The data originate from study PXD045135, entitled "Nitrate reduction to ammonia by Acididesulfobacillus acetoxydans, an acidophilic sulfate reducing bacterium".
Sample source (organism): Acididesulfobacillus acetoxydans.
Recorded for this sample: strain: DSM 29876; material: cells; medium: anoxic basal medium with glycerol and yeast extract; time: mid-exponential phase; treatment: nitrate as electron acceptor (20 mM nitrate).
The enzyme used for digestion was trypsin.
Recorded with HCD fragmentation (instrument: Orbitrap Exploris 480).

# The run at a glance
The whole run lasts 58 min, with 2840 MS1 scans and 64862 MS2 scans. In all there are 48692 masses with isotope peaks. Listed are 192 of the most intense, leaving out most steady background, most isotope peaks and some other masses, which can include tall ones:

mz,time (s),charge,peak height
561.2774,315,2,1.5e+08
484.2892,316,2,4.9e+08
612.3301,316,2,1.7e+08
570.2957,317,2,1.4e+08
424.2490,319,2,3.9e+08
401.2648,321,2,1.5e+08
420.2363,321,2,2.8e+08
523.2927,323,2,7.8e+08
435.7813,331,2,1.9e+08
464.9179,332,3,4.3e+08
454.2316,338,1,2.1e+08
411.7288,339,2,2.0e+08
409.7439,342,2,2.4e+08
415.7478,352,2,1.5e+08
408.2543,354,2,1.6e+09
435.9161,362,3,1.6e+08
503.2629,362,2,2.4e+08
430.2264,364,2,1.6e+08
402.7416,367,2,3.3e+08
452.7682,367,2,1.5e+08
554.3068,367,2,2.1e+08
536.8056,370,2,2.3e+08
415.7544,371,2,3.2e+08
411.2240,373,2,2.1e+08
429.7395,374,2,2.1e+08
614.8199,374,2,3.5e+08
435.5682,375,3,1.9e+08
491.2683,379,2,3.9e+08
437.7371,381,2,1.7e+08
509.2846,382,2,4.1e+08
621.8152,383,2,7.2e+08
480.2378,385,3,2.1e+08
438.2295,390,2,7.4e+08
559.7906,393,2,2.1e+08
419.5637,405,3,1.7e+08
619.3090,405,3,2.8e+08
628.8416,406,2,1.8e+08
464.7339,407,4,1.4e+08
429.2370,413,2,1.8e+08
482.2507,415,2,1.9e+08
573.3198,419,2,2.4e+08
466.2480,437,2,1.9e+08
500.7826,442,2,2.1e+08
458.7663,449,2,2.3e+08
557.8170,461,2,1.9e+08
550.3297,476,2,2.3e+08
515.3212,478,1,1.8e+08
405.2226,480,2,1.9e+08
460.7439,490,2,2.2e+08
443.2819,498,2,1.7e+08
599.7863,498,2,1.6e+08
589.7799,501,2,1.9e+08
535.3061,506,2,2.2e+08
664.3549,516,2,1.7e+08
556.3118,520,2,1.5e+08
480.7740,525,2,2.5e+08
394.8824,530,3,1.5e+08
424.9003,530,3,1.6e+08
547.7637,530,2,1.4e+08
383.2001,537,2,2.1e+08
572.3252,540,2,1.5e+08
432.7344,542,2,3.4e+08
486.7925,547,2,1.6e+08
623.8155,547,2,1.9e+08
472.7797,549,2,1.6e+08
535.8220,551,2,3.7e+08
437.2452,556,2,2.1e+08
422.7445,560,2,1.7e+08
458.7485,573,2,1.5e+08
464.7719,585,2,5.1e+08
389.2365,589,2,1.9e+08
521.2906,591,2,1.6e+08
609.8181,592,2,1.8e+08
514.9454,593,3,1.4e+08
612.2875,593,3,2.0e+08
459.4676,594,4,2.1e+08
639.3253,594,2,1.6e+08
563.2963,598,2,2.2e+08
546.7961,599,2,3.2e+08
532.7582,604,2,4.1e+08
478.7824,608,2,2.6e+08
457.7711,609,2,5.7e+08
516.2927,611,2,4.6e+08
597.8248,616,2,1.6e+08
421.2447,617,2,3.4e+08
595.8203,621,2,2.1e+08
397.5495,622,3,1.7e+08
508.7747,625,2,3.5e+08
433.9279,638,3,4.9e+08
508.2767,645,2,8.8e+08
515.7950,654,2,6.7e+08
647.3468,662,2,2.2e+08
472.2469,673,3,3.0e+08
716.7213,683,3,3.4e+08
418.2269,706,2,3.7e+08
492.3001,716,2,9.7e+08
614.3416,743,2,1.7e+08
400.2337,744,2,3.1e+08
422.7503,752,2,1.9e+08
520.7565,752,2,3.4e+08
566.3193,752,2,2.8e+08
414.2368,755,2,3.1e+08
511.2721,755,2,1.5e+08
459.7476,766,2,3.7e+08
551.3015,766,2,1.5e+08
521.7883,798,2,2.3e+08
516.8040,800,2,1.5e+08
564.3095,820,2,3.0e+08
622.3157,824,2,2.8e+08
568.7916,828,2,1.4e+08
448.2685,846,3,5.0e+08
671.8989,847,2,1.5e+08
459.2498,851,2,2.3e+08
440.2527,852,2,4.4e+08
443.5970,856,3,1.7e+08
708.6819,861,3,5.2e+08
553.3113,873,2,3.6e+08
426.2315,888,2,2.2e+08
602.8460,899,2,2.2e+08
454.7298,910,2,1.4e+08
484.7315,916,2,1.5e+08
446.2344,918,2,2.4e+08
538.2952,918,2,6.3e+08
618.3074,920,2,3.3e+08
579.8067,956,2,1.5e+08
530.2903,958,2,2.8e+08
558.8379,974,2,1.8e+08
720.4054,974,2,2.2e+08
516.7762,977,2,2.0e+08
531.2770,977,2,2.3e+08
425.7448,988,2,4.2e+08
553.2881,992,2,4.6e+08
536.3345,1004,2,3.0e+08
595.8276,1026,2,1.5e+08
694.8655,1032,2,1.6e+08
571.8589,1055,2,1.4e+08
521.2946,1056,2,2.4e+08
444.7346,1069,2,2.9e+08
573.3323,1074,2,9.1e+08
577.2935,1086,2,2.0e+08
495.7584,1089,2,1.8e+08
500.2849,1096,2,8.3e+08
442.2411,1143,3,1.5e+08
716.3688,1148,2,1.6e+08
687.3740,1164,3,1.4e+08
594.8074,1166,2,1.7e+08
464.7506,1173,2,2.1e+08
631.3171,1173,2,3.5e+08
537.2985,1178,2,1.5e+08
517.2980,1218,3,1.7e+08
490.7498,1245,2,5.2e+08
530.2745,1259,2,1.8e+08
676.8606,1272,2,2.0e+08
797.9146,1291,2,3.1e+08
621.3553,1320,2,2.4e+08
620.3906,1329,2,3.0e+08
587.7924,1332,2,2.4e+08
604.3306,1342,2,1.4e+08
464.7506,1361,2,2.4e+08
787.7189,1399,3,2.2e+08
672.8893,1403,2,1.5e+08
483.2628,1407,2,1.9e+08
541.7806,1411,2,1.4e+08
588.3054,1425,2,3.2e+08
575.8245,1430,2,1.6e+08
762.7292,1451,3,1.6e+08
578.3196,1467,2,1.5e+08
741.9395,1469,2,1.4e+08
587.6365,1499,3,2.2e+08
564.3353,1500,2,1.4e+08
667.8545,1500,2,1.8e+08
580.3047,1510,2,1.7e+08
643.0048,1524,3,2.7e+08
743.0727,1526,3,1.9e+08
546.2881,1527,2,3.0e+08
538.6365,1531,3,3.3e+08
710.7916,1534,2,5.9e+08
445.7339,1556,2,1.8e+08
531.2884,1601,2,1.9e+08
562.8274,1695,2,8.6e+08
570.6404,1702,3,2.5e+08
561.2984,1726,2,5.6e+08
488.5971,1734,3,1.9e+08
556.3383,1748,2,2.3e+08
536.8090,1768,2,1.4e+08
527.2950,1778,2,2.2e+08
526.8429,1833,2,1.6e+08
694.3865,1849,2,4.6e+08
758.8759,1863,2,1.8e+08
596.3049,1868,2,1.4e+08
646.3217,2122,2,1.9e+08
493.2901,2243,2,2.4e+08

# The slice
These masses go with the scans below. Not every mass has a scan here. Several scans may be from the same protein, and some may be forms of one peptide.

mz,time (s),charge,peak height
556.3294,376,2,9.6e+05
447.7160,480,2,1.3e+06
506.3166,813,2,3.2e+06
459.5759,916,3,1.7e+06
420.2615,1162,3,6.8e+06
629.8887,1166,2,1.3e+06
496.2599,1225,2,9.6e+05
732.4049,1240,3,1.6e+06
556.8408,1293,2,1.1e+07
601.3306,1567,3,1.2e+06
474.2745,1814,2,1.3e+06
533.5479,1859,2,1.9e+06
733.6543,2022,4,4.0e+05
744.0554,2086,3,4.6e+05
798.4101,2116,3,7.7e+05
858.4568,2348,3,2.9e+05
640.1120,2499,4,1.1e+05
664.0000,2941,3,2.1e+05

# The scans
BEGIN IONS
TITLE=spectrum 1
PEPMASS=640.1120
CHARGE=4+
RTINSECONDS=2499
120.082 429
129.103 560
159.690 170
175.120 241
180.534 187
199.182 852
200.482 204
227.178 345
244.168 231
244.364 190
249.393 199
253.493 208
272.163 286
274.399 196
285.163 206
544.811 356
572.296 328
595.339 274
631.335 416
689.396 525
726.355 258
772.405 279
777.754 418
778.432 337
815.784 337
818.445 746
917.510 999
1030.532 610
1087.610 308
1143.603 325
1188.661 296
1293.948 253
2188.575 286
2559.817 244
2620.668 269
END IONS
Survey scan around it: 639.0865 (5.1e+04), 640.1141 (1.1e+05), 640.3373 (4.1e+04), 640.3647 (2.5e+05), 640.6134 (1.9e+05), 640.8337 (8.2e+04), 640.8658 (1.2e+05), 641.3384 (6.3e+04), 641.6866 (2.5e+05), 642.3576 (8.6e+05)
Peaks accounted for: 175.12: y1, 689.40: y6, 818.45: y7, 917.51: y8, 1087.61: y10, 1188.66: y11, 777.75: y21+++, 227.18: b2, 1143.60: b10, 572.30: b10++, 199.18: a2, 272.16: internal LTG
Call: ILNSDRLEMALLTGIVESEGIKR - high, 90%
Protein: Acetaldehyde dehydrogenase (DEACI_1574, A0A8S0WXF1)

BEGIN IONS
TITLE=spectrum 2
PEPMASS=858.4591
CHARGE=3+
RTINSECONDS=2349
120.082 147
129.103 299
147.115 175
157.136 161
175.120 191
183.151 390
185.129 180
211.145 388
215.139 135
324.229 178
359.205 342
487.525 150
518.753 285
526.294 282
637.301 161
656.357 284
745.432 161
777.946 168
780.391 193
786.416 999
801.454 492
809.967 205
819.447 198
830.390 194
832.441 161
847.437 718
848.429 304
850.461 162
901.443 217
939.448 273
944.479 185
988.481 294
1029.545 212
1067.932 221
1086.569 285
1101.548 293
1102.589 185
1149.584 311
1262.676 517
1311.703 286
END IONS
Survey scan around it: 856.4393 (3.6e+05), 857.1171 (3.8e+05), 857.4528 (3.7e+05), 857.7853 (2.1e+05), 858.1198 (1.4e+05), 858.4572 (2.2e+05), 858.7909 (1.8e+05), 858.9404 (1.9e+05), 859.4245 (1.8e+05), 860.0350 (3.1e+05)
Peaks accounted for: 175.12: y1, 786.42: y7, 901.44: y8, 988.48: y9, 1101.55: y10, 1311.70: y12, 656.36: y12++, 939.45: b8, 518.75: b9++, 1149.58: b10, 1262.68: b11, 215.14: a2, 324.23: internal PLL, 526.29: internal PLLSD
Call: IELN[Deamidated]HTTEPLLPLLSDPALTDNR - moderate, 80%
Protein: PIN domain protein (DEACI_1044, A0A8S0WWM7), if the peptide is right

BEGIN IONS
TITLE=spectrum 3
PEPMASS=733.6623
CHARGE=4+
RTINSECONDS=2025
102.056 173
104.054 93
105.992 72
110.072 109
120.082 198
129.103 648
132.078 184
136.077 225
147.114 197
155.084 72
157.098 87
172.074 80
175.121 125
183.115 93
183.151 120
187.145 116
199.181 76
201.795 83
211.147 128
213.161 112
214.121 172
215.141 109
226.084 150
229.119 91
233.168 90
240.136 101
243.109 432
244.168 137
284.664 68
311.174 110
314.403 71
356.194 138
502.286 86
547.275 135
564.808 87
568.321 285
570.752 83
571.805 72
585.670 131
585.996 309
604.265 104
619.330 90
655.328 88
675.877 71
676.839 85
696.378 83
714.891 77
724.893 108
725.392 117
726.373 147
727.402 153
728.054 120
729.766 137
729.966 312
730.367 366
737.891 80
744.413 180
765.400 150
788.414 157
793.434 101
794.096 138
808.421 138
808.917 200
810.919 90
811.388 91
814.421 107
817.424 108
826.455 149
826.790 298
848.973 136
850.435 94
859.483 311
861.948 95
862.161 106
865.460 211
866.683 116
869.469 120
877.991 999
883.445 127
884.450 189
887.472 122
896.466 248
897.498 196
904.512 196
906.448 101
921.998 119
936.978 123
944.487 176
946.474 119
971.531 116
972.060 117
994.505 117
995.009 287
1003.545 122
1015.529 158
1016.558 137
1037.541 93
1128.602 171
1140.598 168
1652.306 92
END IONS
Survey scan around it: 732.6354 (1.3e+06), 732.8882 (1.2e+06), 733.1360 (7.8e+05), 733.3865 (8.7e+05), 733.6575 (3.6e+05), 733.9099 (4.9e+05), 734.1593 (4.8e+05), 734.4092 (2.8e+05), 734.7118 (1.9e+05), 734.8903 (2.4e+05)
Peaks accounted for: 147.11: y1, 944.49: y9, 1015.53: y10, 1128.60: y11, 564.81: y11++, 793.43: y23+++, 826.46: y24+++, 859.48: y25+++, 243.11: b2, 356.19: b3, 883.45: b8, 129.10: y1-H2O, 1016.56: y20-NH3++, 226.08: b2-NH3, 865.46: b8-H2O, 994.51: b9-H2O, 737.89: b13-NH3++, 102.06: imm E, 110.07: imm H, 826.79: y24+++ isotope
Call: NQIVVVDDERPIIGAALLATGHSLNSTK - high, 90%
Protein: Bacterial periplasmic spermidine/putrescine-binding protein (DEACI_2782, A0A8S0Y4X4)

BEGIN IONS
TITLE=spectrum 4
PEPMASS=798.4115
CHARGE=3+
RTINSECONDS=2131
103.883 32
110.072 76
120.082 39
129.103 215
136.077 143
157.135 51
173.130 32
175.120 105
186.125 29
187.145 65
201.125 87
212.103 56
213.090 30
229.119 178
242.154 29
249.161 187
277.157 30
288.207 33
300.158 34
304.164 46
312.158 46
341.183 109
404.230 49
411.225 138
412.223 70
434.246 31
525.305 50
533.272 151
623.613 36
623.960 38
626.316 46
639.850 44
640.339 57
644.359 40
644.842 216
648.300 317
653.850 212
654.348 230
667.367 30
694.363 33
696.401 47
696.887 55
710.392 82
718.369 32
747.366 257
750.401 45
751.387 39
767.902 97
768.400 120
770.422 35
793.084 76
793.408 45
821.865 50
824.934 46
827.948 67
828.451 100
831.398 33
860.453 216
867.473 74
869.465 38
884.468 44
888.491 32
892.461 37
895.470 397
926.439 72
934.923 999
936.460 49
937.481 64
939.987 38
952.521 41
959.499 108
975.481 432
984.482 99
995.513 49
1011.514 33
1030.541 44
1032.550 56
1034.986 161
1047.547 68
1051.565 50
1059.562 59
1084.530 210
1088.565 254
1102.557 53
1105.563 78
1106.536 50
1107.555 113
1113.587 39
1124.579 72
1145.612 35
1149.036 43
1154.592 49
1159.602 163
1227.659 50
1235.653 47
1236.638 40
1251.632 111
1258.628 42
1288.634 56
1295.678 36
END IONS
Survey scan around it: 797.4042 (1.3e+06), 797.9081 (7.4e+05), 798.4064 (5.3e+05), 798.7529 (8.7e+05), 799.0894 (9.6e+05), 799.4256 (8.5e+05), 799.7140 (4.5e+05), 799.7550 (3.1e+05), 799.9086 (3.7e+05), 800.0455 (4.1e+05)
Peaks accounted for: no ion series assigned
Call: not identified
Seems to contain ions of: YISDRFLPDKAIDLVDEAASR [z=3] - 175.12: y1, 277.16: b2, 533.27: y5, 747.37: y7, 860.45: y8, 895.47: b7, 1088.57: y10, 1159.60: y11

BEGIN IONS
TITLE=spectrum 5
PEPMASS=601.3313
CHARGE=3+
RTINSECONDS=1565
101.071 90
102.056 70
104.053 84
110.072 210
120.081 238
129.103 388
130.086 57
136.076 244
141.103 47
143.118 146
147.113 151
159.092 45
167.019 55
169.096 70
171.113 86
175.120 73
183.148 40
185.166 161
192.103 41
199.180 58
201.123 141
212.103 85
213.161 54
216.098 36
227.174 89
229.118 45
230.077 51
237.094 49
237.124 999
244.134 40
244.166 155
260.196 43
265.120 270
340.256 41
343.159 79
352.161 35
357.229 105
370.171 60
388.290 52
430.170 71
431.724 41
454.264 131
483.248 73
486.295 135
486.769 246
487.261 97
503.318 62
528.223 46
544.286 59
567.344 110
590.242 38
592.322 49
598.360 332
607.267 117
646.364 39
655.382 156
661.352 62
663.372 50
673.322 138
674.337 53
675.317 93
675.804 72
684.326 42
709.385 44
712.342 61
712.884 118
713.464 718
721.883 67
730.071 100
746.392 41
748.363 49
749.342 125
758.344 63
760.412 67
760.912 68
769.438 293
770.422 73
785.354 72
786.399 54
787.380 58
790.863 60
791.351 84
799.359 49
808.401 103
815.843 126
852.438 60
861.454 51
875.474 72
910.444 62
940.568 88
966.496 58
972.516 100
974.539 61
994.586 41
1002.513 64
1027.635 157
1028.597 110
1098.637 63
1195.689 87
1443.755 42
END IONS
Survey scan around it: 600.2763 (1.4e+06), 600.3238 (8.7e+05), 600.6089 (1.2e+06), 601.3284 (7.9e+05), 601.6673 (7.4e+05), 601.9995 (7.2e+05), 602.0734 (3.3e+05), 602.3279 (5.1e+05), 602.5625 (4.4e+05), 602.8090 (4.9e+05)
Peaks accounted for: 147.11: y1, 260.20: y2, 388.29: y3, 503.32: y4, 713.46: y6, 357.23: y6++, 940.57: y8, 1027.64: y9, 1098.64: y10, 1195.69: y11, 598.36: y11++, 655.38: y12++, 712.88: y13++, 769.44: y14++, 265.12: b2, 607.27: b5, 129.10: y1-H2O, 130.09: y1-NH3, 486.30: y4-NH3, 646.36: y12-H2O++, 760.91: y14-NH3++, 590.24: b5-NH3, 758.34: b7-NH3, 237.12: a2, 141.10: internal PA-CO, 169.10: internal PA, 201.12: internal LD-CO, 212.10: internal NP, 229.12: internal LD, 230.08: internal DN, 343.16: internal LDN, 370.17: internal NPAS, 454.26: internal PLDK, 136.08: imm Y
Call: TYLDNPASNIPLDKIK - very high, 99%
Protein: Bacterial periplasmic spermidine/putrescine-binding protein (DEACI_2782, A0A8S0Y4X4)

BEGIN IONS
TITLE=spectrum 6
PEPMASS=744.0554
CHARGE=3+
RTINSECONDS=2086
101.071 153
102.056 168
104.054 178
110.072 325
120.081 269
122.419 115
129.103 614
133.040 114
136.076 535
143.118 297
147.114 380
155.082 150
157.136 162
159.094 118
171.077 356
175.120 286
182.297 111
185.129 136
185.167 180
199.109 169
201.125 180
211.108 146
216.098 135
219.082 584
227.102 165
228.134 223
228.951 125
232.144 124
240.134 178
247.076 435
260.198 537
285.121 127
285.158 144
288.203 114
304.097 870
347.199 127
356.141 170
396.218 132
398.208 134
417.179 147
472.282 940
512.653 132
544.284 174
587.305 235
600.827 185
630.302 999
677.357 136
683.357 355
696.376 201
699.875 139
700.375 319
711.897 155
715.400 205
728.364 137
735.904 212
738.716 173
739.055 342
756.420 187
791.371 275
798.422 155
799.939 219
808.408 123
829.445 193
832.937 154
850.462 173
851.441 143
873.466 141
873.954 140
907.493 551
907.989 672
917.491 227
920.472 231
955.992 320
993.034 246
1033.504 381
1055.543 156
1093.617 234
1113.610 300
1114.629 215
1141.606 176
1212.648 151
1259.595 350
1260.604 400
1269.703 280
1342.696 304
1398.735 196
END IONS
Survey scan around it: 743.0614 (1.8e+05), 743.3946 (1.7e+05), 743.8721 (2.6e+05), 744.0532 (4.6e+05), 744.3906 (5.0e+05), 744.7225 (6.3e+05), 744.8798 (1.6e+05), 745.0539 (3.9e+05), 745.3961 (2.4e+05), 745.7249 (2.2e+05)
Peaks accounted for: 147.11: y1, 260.20: y2, 472.28: y4, 587.31: y5, 715.40: y6, 1113.61: y10, 1269.70: y12, 1398.74: y13, 699.88: y13++, 756.42: y14++, 799.94: y15++, 850.46: y16++, 907.49: y17++, 247.08: b2, 304.10: b3, 417.18: b4, 129.10: y1-H2O, 1033.50: b20-H2O++, 219.08: a2, 285.16: internal GIN, 102.06: imm E, 104.05: imm M, 907.99: y17++ isotope
Call: DMGINTSIEGVDAVLKDPDIK - very high, 99%
Protein: Acetaldehyde dehydrogenase (DEACI_1574, A0A8S0WXF1)

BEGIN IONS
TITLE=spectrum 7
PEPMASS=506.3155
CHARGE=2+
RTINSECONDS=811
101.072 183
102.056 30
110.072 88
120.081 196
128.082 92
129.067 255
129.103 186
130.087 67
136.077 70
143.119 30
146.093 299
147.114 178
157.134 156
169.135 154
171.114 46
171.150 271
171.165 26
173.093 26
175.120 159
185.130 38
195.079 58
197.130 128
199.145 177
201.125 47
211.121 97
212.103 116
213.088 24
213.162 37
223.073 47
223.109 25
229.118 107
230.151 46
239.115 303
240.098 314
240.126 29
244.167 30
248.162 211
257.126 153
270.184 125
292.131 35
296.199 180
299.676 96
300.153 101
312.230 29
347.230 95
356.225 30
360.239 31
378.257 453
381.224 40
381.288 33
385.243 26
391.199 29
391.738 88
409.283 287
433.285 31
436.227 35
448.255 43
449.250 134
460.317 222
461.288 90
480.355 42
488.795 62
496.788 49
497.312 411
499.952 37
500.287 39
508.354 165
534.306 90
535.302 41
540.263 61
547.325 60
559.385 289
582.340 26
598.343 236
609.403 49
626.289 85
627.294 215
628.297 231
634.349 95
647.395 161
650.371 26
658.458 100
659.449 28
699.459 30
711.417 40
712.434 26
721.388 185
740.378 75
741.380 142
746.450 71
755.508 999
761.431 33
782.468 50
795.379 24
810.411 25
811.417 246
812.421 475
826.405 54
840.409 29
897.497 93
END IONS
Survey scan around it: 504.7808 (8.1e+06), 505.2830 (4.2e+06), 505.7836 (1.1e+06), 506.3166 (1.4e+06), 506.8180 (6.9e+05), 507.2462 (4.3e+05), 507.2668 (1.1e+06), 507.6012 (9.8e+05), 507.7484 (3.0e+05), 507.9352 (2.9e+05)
Peaks accounted for: 147.11: y1, 248.16: y2, 347.23: y3, 460.32: y4, 559.39: y5, 658.46: y6, 755.51: y7, 378.26: y7++, 257.13: b2, 129.10: y1-H2O, 130.09: y1-NH3, 230.15: y2-H2O, 433.29: y8-H2O++, 239.12: b2-H2O, 240.10: b2-NH3, 534.31: b5-H2O, 647.40: b6-H2O, 101.07: a1, 497.31: precursor-H2O++, 296.20: internal PVV, 312.23: internal VVL, 409.28: internal PVVL, 508.35: internal PVVLV, 609.40: internal PVVLVT
Call: QQPVVLVTK - very high, 99%
Protein: PIN domain protein (DEACI_1044, A0A8S0WWM7)

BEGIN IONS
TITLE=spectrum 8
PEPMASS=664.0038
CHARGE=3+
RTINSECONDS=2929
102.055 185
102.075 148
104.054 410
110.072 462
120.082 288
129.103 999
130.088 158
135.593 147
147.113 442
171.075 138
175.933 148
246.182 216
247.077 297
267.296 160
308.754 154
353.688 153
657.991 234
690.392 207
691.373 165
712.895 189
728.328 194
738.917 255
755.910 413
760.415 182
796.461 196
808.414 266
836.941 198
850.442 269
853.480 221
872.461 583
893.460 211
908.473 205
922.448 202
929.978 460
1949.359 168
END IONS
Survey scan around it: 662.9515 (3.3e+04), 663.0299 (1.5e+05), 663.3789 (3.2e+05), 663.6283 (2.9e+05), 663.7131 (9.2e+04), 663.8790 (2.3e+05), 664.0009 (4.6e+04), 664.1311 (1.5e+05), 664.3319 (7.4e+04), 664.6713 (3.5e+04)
Peaks accounted for: no ion series assigned
Call: no reliable match

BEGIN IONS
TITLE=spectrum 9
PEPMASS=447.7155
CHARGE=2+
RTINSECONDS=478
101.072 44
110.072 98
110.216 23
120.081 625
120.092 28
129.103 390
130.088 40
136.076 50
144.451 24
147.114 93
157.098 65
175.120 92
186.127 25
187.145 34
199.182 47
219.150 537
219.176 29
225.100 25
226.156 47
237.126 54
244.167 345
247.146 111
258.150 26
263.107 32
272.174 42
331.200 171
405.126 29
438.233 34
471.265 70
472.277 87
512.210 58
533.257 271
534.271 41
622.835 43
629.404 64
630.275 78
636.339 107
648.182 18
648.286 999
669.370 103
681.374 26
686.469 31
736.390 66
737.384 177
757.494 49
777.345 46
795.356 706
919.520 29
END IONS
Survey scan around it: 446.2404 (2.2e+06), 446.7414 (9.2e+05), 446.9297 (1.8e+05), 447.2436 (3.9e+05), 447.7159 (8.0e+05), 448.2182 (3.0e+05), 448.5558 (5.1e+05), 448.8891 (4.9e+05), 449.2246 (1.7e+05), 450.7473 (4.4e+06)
Peaks accounted for: 147.11: y1, 244.17: y2, 331.20: y3, 533.26: y5, 648.29: y6, 795.36: y7, 247.15: b2, 129.10: y1-H2O, 130.09: y1-NH3, 226.16: y2-H2O, 630.28: y6-H2O, 777.35: y7-H2O, 219.15: a2, 263.11: internal FD, 405.13: internal DSDS, 120.08: imm F
Call: VFDSDSPK - very high, 99%
Protein: Bacterial periplasmic spermidine/putrescine-binding protein (DEACI_2782, A0A8S0Y4X4)

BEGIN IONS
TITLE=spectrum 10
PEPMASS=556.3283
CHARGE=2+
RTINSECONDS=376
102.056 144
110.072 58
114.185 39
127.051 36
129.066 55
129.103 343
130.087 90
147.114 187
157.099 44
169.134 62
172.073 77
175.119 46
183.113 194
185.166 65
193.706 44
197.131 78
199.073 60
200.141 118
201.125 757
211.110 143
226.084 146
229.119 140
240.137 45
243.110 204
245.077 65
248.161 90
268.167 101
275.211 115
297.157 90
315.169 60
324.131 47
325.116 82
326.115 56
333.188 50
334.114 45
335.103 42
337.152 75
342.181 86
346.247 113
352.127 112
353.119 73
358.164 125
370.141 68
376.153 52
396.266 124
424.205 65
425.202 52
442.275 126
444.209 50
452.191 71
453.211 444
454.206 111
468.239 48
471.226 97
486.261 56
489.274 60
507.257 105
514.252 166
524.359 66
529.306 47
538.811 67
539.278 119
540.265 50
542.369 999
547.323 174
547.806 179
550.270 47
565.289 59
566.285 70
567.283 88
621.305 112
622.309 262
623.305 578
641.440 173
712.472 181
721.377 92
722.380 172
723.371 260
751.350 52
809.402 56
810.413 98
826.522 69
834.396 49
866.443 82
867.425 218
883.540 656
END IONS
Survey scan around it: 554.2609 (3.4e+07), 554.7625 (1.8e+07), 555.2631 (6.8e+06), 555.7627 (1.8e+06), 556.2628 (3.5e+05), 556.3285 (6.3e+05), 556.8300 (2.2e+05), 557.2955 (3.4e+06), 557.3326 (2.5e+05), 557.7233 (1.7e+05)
Peaks accounted for: 147.11: y1, 275.21: y2, 346.25: y3, 542.37: y5, 641.44: y6, 712.47: y7, 826.52: y8, 883.54: y9, 442.28: y9++, 229.12: b2, 471.23: b5, 129.10: y1-H2O, 130.09: y1-NH3, 211.11: b2-H2O, 453.21: b5-H2O, 102.06: a1, 201.13: a2, 547.32: precursor-H2O++, 157.10: internal VG, 169.13: internal VP-CO, 172.07: internal GN, 197.13: internal VP, 200.14: internal AK, 243.11: internal GNA, 268.17: internal AVP, 342.18: internal VGNA, 396.27: internal PVAK
Call: EVGNAVPVAKK - very high, 99%
Protein: Transposase (DEACI_1239, A0A8S0X6D7)

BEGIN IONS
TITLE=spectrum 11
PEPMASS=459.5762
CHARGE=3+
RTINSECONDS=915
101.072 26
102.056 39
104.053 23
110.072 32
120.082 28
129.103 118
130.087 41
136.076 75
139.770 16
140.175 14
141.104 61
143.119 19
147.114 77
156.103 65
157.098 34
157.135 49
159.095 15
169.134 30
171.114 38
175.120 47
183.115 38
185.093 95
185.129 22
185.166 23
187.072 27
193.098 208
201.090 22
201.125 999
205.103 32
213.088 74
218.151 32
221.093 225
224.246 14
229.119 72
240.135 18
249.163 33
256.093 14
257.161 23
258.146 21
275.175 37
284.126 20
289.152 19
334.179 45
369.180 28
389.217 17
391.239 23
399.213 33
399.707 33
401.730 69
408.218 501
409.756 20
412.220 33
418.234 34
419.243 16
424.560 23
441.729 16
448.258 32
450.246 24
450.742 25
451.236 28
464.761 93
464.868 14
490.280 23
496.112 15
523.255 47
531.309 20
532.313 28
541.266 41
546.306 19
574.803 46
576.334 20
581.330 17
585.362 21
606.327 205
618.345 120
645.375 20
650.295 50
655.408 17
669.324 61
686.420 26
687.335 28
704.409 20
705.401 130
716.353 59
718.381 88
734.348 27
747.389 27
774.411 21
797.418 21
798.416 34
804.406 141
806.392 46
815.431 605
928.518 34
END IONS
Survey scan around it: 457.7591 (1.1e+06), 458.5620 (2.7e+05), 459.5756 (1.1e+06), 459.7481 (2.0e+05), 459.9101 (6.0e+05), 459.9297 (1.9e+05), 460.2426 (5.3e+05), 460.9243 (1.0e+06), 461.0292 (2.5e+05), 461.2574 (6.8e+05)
Peaks accounted for: 147.11: y1, 275.18: y2, 532.31: y4, 718.38: y6, 815.43: y7, 408.22: y7++, 928.52: y8, 464.76: y8++, 574.80: y10++, 229.12: b2, 129.10: y1-H2O, 130.09: y1-NH3, 257.16: y2-H2O, 797.42: y7-H2O, 399.21: y7-H2O++, 399.71: y7-NH3++, 201.13: a2, 258.15: a3, 187.07: internal GE, 193.10: internal GY-CO, 221.09: internal GY, 284.13: internal PGE, 334.18: internal IGY, 412.22: internal PGEK, 541.27: internal PGEKE, 669.32: internal PGEKEQ, 101.07: imm Q, 102.06: imm E, 136.08: imm Y
Call: DIGYLPGEKEQK - very high, 99%
Protein: PIN domain protein (DEACI_1044, A0A8S0WWM7)
Likely also present: IGEGAAMIR [z=2] - 171.11: b2, 175.12: y1, 419.24: y3, 490.28: y4, 618.35: y6, 747.39: y7, 804.41: y8

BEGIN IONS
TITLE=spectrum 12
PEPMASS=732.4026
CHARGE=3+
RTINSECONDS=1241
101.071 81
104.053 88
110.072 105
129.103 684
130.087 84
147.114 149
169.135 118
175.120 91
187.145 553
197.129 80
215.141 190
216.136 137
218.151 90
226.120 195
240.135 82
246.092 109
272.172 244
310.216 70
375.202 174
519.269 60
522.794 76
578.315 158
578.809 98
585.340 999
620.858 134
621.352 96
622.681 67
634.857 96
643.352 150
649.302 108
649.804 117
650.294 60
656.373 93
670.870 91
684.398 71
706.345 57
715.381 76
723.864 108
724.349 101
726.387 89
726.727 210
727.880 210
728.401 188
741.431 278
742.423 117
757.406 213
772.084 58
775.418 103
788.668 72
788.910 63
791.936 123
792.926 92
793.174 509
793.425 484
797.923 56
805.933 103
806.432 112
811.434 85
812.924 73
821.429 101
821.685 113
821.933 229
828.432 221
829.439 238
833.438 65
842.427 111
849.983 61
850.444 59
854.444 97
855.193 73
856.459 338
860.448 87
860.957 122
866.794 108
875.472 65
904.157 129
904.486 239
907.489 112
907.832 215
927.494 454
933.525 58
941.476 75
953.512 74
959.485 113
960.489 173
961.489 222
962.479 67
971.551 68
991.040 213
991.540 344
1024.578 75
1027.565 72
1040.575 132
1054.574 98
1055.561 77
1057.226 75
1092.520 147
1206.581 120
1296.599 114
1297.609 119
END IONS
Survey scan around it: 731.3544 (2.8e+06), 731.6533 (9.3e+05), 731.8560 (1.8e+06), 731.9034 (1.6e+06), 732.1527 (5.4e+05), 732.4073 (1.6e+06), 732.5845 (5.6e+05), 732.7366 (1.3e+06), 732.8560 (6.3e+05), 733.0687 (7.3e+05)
Peaks accounted for: 147.11: y1, 375.20: y5, 585.34: y7, 684.40: y8, 741.43: y9, 856.46: y10, 927.49: y11, 1040.58: y12, 933.53: y19++, 622.68: y19+++, 991.04: y20++, 215.14: b2, 842.43: b7, 1027.57: b9, 578.32: b10++, 634.86: b11++, 727.88: b13++, 805.93: b15++, 854.44: b16++, 129.10: y1-H2O, 130.09: y1-NH3, 197.13: b2-H2O, 953.51: b8-NH3, 187.15: a2, 726.39: precursor-H2O+++, 726.73: precursor-NH3+++, 310.22: internal VPL, 101.07: imm Q, 806.43: b15++ isotope, 991.54: y20++ isotope
Call: TLDQLRDKGQLADGVPLGGGGK - very high, 99%
Protein: PIN domain protein (DEACI_1044, A0A8S0WWM7)

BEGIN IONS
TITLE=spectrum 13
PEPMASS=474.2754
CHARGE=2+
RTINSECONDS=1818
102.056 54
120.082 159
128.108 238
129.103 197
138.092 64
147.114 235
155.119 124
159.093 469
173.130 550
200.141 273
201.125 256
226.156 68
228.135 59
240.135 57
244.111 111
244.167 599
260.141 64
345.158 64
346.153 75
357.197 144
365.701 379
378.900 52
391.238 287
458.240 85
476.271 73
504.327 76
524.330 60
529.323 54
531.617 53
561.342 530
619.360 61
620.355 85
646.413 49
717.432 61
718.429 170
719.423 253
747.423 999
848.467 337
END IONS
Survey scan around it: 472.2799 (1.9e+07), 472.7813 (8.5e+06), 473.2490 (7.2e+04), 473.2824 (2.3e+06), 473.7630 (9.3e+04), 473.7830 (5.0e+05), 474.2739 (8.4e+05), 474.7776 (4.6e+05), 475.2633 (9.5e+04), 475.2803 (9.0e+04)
Peaks accounted for: 147.11: y1, 244.17: y2, 391.24: y3, 504.33: y4, 561.34: y5, 747.42: y6, 848.47: y7, 201.13: b2, 129.10: y1-H2O, 226.16: y2-H2O, 365.70: y6-NH3++, 173.13: a2, 244.11: internal WG, 345.16: internal TWG, 357.20: internal WGI, 458.24: internal TWGI, 120.08: imm F, 159.09: imm W
Call: VTWGIFPK - very high, 99%
Protein: PIN domain protein (DEACI_1044, A0A8S0WWM7)

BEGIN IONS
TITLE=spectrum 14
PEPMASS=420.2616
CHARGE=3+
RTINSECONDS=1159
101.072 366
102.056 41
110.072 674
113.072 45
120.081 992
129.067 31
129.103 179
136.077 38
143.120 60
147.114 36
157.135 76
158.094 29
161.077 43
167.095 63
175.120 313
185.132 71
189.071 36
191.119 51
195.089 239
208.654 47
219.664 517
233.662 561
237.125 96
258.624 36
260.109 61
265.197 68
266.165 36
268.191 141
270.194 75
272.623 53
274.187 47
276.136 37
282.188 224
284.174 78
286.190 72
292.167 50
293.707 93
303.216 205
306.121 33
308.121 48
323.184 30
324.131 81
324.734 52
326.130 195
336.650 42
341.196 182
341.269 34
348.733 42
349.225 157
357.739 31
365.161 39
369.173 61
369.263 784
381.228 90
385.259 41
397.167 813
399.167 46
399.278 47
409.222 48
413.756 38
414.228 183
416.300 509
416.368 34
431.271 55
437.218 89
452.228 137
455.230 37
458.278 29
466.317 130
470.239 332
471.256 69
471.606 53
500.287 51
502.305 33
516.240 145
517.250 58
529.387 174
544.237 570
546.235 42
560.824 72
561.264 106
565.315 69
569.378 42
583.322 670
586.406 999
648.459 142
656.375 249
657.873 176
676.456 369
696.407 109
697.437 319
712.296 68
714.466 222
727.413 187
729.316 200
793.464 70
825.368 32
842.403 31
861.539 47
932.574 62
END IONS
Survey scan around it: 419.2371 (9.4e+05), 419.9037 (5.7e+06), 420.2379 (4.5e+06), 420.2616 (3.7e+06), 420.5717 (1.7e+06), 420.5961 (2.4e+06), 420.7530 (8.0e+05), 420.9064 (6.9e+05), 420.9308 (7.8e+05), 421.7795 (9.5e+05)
Peaks accounted for: 147.11: y1, 284.17: y2, 341.20: y3, 470.24: y4, 583.32: y5, 292.17: y5++, 696.41: y6, 793.46: y7, 270.19: b2, 369.26: b3, 466.32: b4, 233.66: b4++, 282.19: b5++, 676.46: b6, 129.10: y1-H2O, 266.17: y2-H2O, 323.18: y3-H2O, 452.23: y4-H2O, 565.32: y5-H2O, 341.27: a3, 648.46: a6, 306.12: internal EGH-H2O, 324.13: internal EGH, 437.22: internal LEGH, 102.06: imm E, 110.07: imm H
Call: LRVPPILEGHK - very high, 99%
Protein: Acetaldehyde dehydrogenase (DEACI_1574, A0A8S0WXF1)
Likely also present: HGMAFQGLLKR [z=3] - 175.12: y1, 195.09: b2, 303.22: y2, 326.13: b3, 397.17: b4, 416.30: y3, 529.39: y4, 544.24: b5, 586.41: y5, 714.47: y6, 729.32: b7, 842.40: b8, 861.54: y7, 932.57: y8

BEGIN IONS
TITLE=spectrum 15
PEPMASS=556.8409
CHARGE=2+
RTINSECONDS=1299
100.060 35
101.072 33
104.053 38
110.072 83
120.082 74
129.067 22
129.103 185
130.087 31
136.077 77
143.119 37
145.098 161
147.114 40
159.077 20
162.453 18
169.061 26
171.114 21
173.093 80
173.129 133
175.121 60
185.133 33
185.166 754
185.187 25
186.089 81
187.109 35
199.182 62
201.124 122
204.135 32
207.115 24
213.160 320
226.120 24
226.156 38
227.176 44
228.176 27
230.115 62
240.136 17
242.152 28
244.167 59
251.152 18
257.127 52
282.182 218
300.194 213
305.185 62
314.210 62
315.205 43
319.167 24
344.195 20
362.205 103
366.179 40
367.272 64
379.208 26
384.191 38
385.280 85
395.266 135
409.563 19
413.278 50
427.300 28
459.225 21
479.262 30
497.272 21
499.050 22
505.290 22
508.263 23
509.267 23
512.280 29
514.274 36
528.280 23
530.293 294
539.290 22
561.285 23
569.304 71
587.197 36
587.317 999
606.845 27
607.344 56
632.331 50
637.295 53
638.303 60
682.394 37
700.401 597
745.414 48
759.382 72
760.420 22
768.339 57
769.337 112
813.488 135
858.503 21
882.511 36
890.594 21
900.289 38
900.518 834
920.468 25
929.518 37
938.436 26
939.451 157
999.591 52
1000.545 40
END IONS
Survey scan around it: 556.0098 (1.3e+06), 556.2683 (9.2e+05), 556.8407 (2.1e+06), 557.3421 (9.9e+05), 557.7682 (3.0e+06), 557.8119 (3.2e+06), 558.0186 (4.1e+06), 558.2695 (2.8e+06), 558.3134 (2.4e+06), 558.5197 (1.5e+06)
Peaks accounted for: 147.11: y1, 204.14: y2, 305.19: y3, 362.21: y4, 530.29: y6, 587.32: y7, 700.40: y8, 813.49: y9, 900.52: y10, 999.59: y11, 213.16: b2, 300.19: b3, 413.28: b4, 129.10: y1-H2O, 130.09: y1-NH3, 187.11: y2-NH3, 344.20: y4-H2O, 512.28: y6-H2O, 569.30: y7-H2O, 682.39: y8-H2O, 882.51: y10-H2O, 282.18: b3-H2O, 395.27: b4-H2O, 185.17: a2, 385.28: a4, 101.07: internal AG-CO, 129.07: internal AG, 143.12: internal IG-CO, 159.08: internal GT, 171.11: internal IG, 173.13: internal SL-CO, 199.18: internal LI-CO, 201.12: internal SL, 226.12: internal GPA, 227.18: internal LI, 314.21: internal SLI, 384.19: internal PAGTG
Call: LVSLIGPAGTGK - very high, 99%
Protein: PIN domain protein (DEACI_1044, A0A8S0WWM7)
Likely also present: TAGLMEEGFR [z=2] - 173.09: b2, 175.12: y1, 230.12: b3, 379.21: y3, 637.30: y5, 768.34: y6

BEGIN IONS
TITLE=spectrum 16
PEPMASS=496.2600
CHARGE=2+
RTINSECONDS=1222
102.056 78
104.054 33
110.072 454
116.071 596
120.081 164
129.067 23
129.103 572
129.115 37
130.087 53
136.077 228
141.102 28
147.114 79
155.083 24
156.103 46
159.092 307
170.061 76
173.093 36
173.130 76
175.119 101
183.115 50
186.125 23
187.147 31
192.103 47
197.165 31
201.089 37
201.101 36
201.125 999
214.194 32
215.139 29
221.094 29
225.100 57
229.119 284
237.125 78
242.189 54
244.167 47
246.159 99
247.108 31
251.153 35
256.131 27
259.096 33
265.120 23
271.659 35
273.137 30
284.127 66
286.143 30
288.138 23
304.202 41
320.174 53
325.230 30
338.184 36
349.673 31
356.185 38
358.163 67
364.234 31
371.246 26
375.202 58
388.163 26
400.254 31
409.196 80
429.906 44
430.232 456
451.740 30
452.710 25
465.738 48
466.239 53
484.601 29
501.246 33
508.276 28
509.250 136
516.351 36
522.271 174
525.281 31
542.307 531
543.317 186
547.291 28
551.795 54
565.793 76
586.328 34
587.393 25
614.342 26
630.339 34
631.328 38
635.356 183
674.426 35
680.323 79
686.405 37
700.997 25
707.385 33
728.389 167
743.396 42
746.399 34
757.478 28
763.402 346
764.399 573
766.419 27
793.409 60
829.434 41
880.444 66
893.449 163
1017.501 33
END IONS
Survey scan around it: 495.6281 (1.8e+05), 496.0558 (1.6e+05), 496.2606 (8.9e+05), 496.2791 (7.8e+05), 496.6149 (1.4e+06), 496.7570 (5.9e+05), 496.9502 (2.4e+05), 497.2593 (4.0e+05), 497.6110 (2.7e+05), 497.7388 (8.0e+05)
Against scan 11, the neutral mass is about 385.20 Da lighter. Recurring here: that scan's b2 and y1. Shifted by that mass: scan 11's y7 to 430.23 (y4 here), y8 to 543.32 (y5 here).
Peaks accounted for: 147.11: y1, 430.23: y4, 543.32: y5, 763.40: y7, 229.12: b2, 286.14: b3, 129.10: y1-H2O, 130.09: y1-NH3, 201.13: a2, 284.13: internal PGE, 102.06: imm E, 136.08: imm Y
Call: DIGYLPGEK - very high, 98%
Protein: PIN domain protein (DEACI_1044, A0A8S0WWM7)

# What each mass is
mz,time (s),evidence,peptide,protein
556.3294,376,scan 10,EVGNAVPVAKK,Transposase (A0A8S0X6D7)
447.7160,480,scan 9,VFDSDSPK,Bacterial periplasmic spermidine/putrescine-binding protein (A0A8S0Y4X4)
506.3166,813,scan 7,QQPVVLVTK,PIN domain protein (A0A8S0WWM7)
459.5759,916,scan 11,DIGYLPGEKEQK,PIN domain protein (A0A8S0WWM7)
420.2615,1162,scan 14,LRVPPILEGHK,Acetaldehyde dehydrogenase (A0A8S0WXF1)
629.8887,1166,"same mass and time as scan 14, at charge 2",LRVPPILEGHK,Acetaldehyde dehydrogenase (A0A8S0WXF1)
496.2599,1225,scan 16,DIGYLPGEK,PIN domain protein (A0A8S0WWM7)
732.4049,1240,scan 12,TLDQLRDKGQLADGVPLGGGGK,PIN domain protein (A0A8S0WWM7)
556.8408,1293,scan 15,LVSLIGPAGTGK,PIN domain protein (A0A8S0WWM7)
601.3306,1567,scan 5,TYLDNPASNIPLDKIK,Bacterial periplasmic spermidine/putrescine-binding protein (A0A8S0Y4X4)
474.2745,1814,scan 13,VTWGIFPK,PIN domain protein (A0A8S0WWM7)
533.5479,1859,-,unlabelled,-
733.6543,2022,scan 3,NQIVVVDDERPIIGAALLATGHSLNSTK,Bacterial periplasmic spermidine/putrescine-binding protein (A0A8S0Y4X4)
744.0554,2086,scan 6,DMGINTSIEGVDAVLKDPDIK,Acetaldehyde dehydrogenase (A0A8S0WXF1)
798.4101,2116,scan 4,unlabelled,-
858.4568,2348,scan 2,IELN[Deamidated]HTTEPLLPLLSDPALTDNR (uncertain),"PIN domain protein (A0A8S0WWM7), if the peptide is right"
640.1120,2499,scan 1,ILNSDRLEMALLTGIVESEGIKR,Acetaldehyde dehydrogenase (A0A8S0WXF1)
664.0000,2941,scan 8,unlabelled,-

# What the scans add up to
- Scans 1, 6 and 14: 3 peptides of Acetaldehyde dehydrogenase (DEACI_1574, A0A8S0WXF1). These scans cover residues 22-44, 47-67 and 235-245 of its 291 residues.
- Scans 3, 5 and 9: 3 peptides of Bacterial periplasmic spermidine/putrescine-binding protein (DEACI_2782, A0A8S0Y4X4). These scans cover residues 174-201, 221-228 and 321-336 of its 360 residues.
- Scans 7, 11, 12, 13, 15 and 16: 6 peptides of PIN domain protein (DEACI_1044, A0A8S0WWM7). These scans cover residues 57-78, 116-124, 217-224, 242-253 and 286-297 of its 444 residues. Scan 2 may belong here too.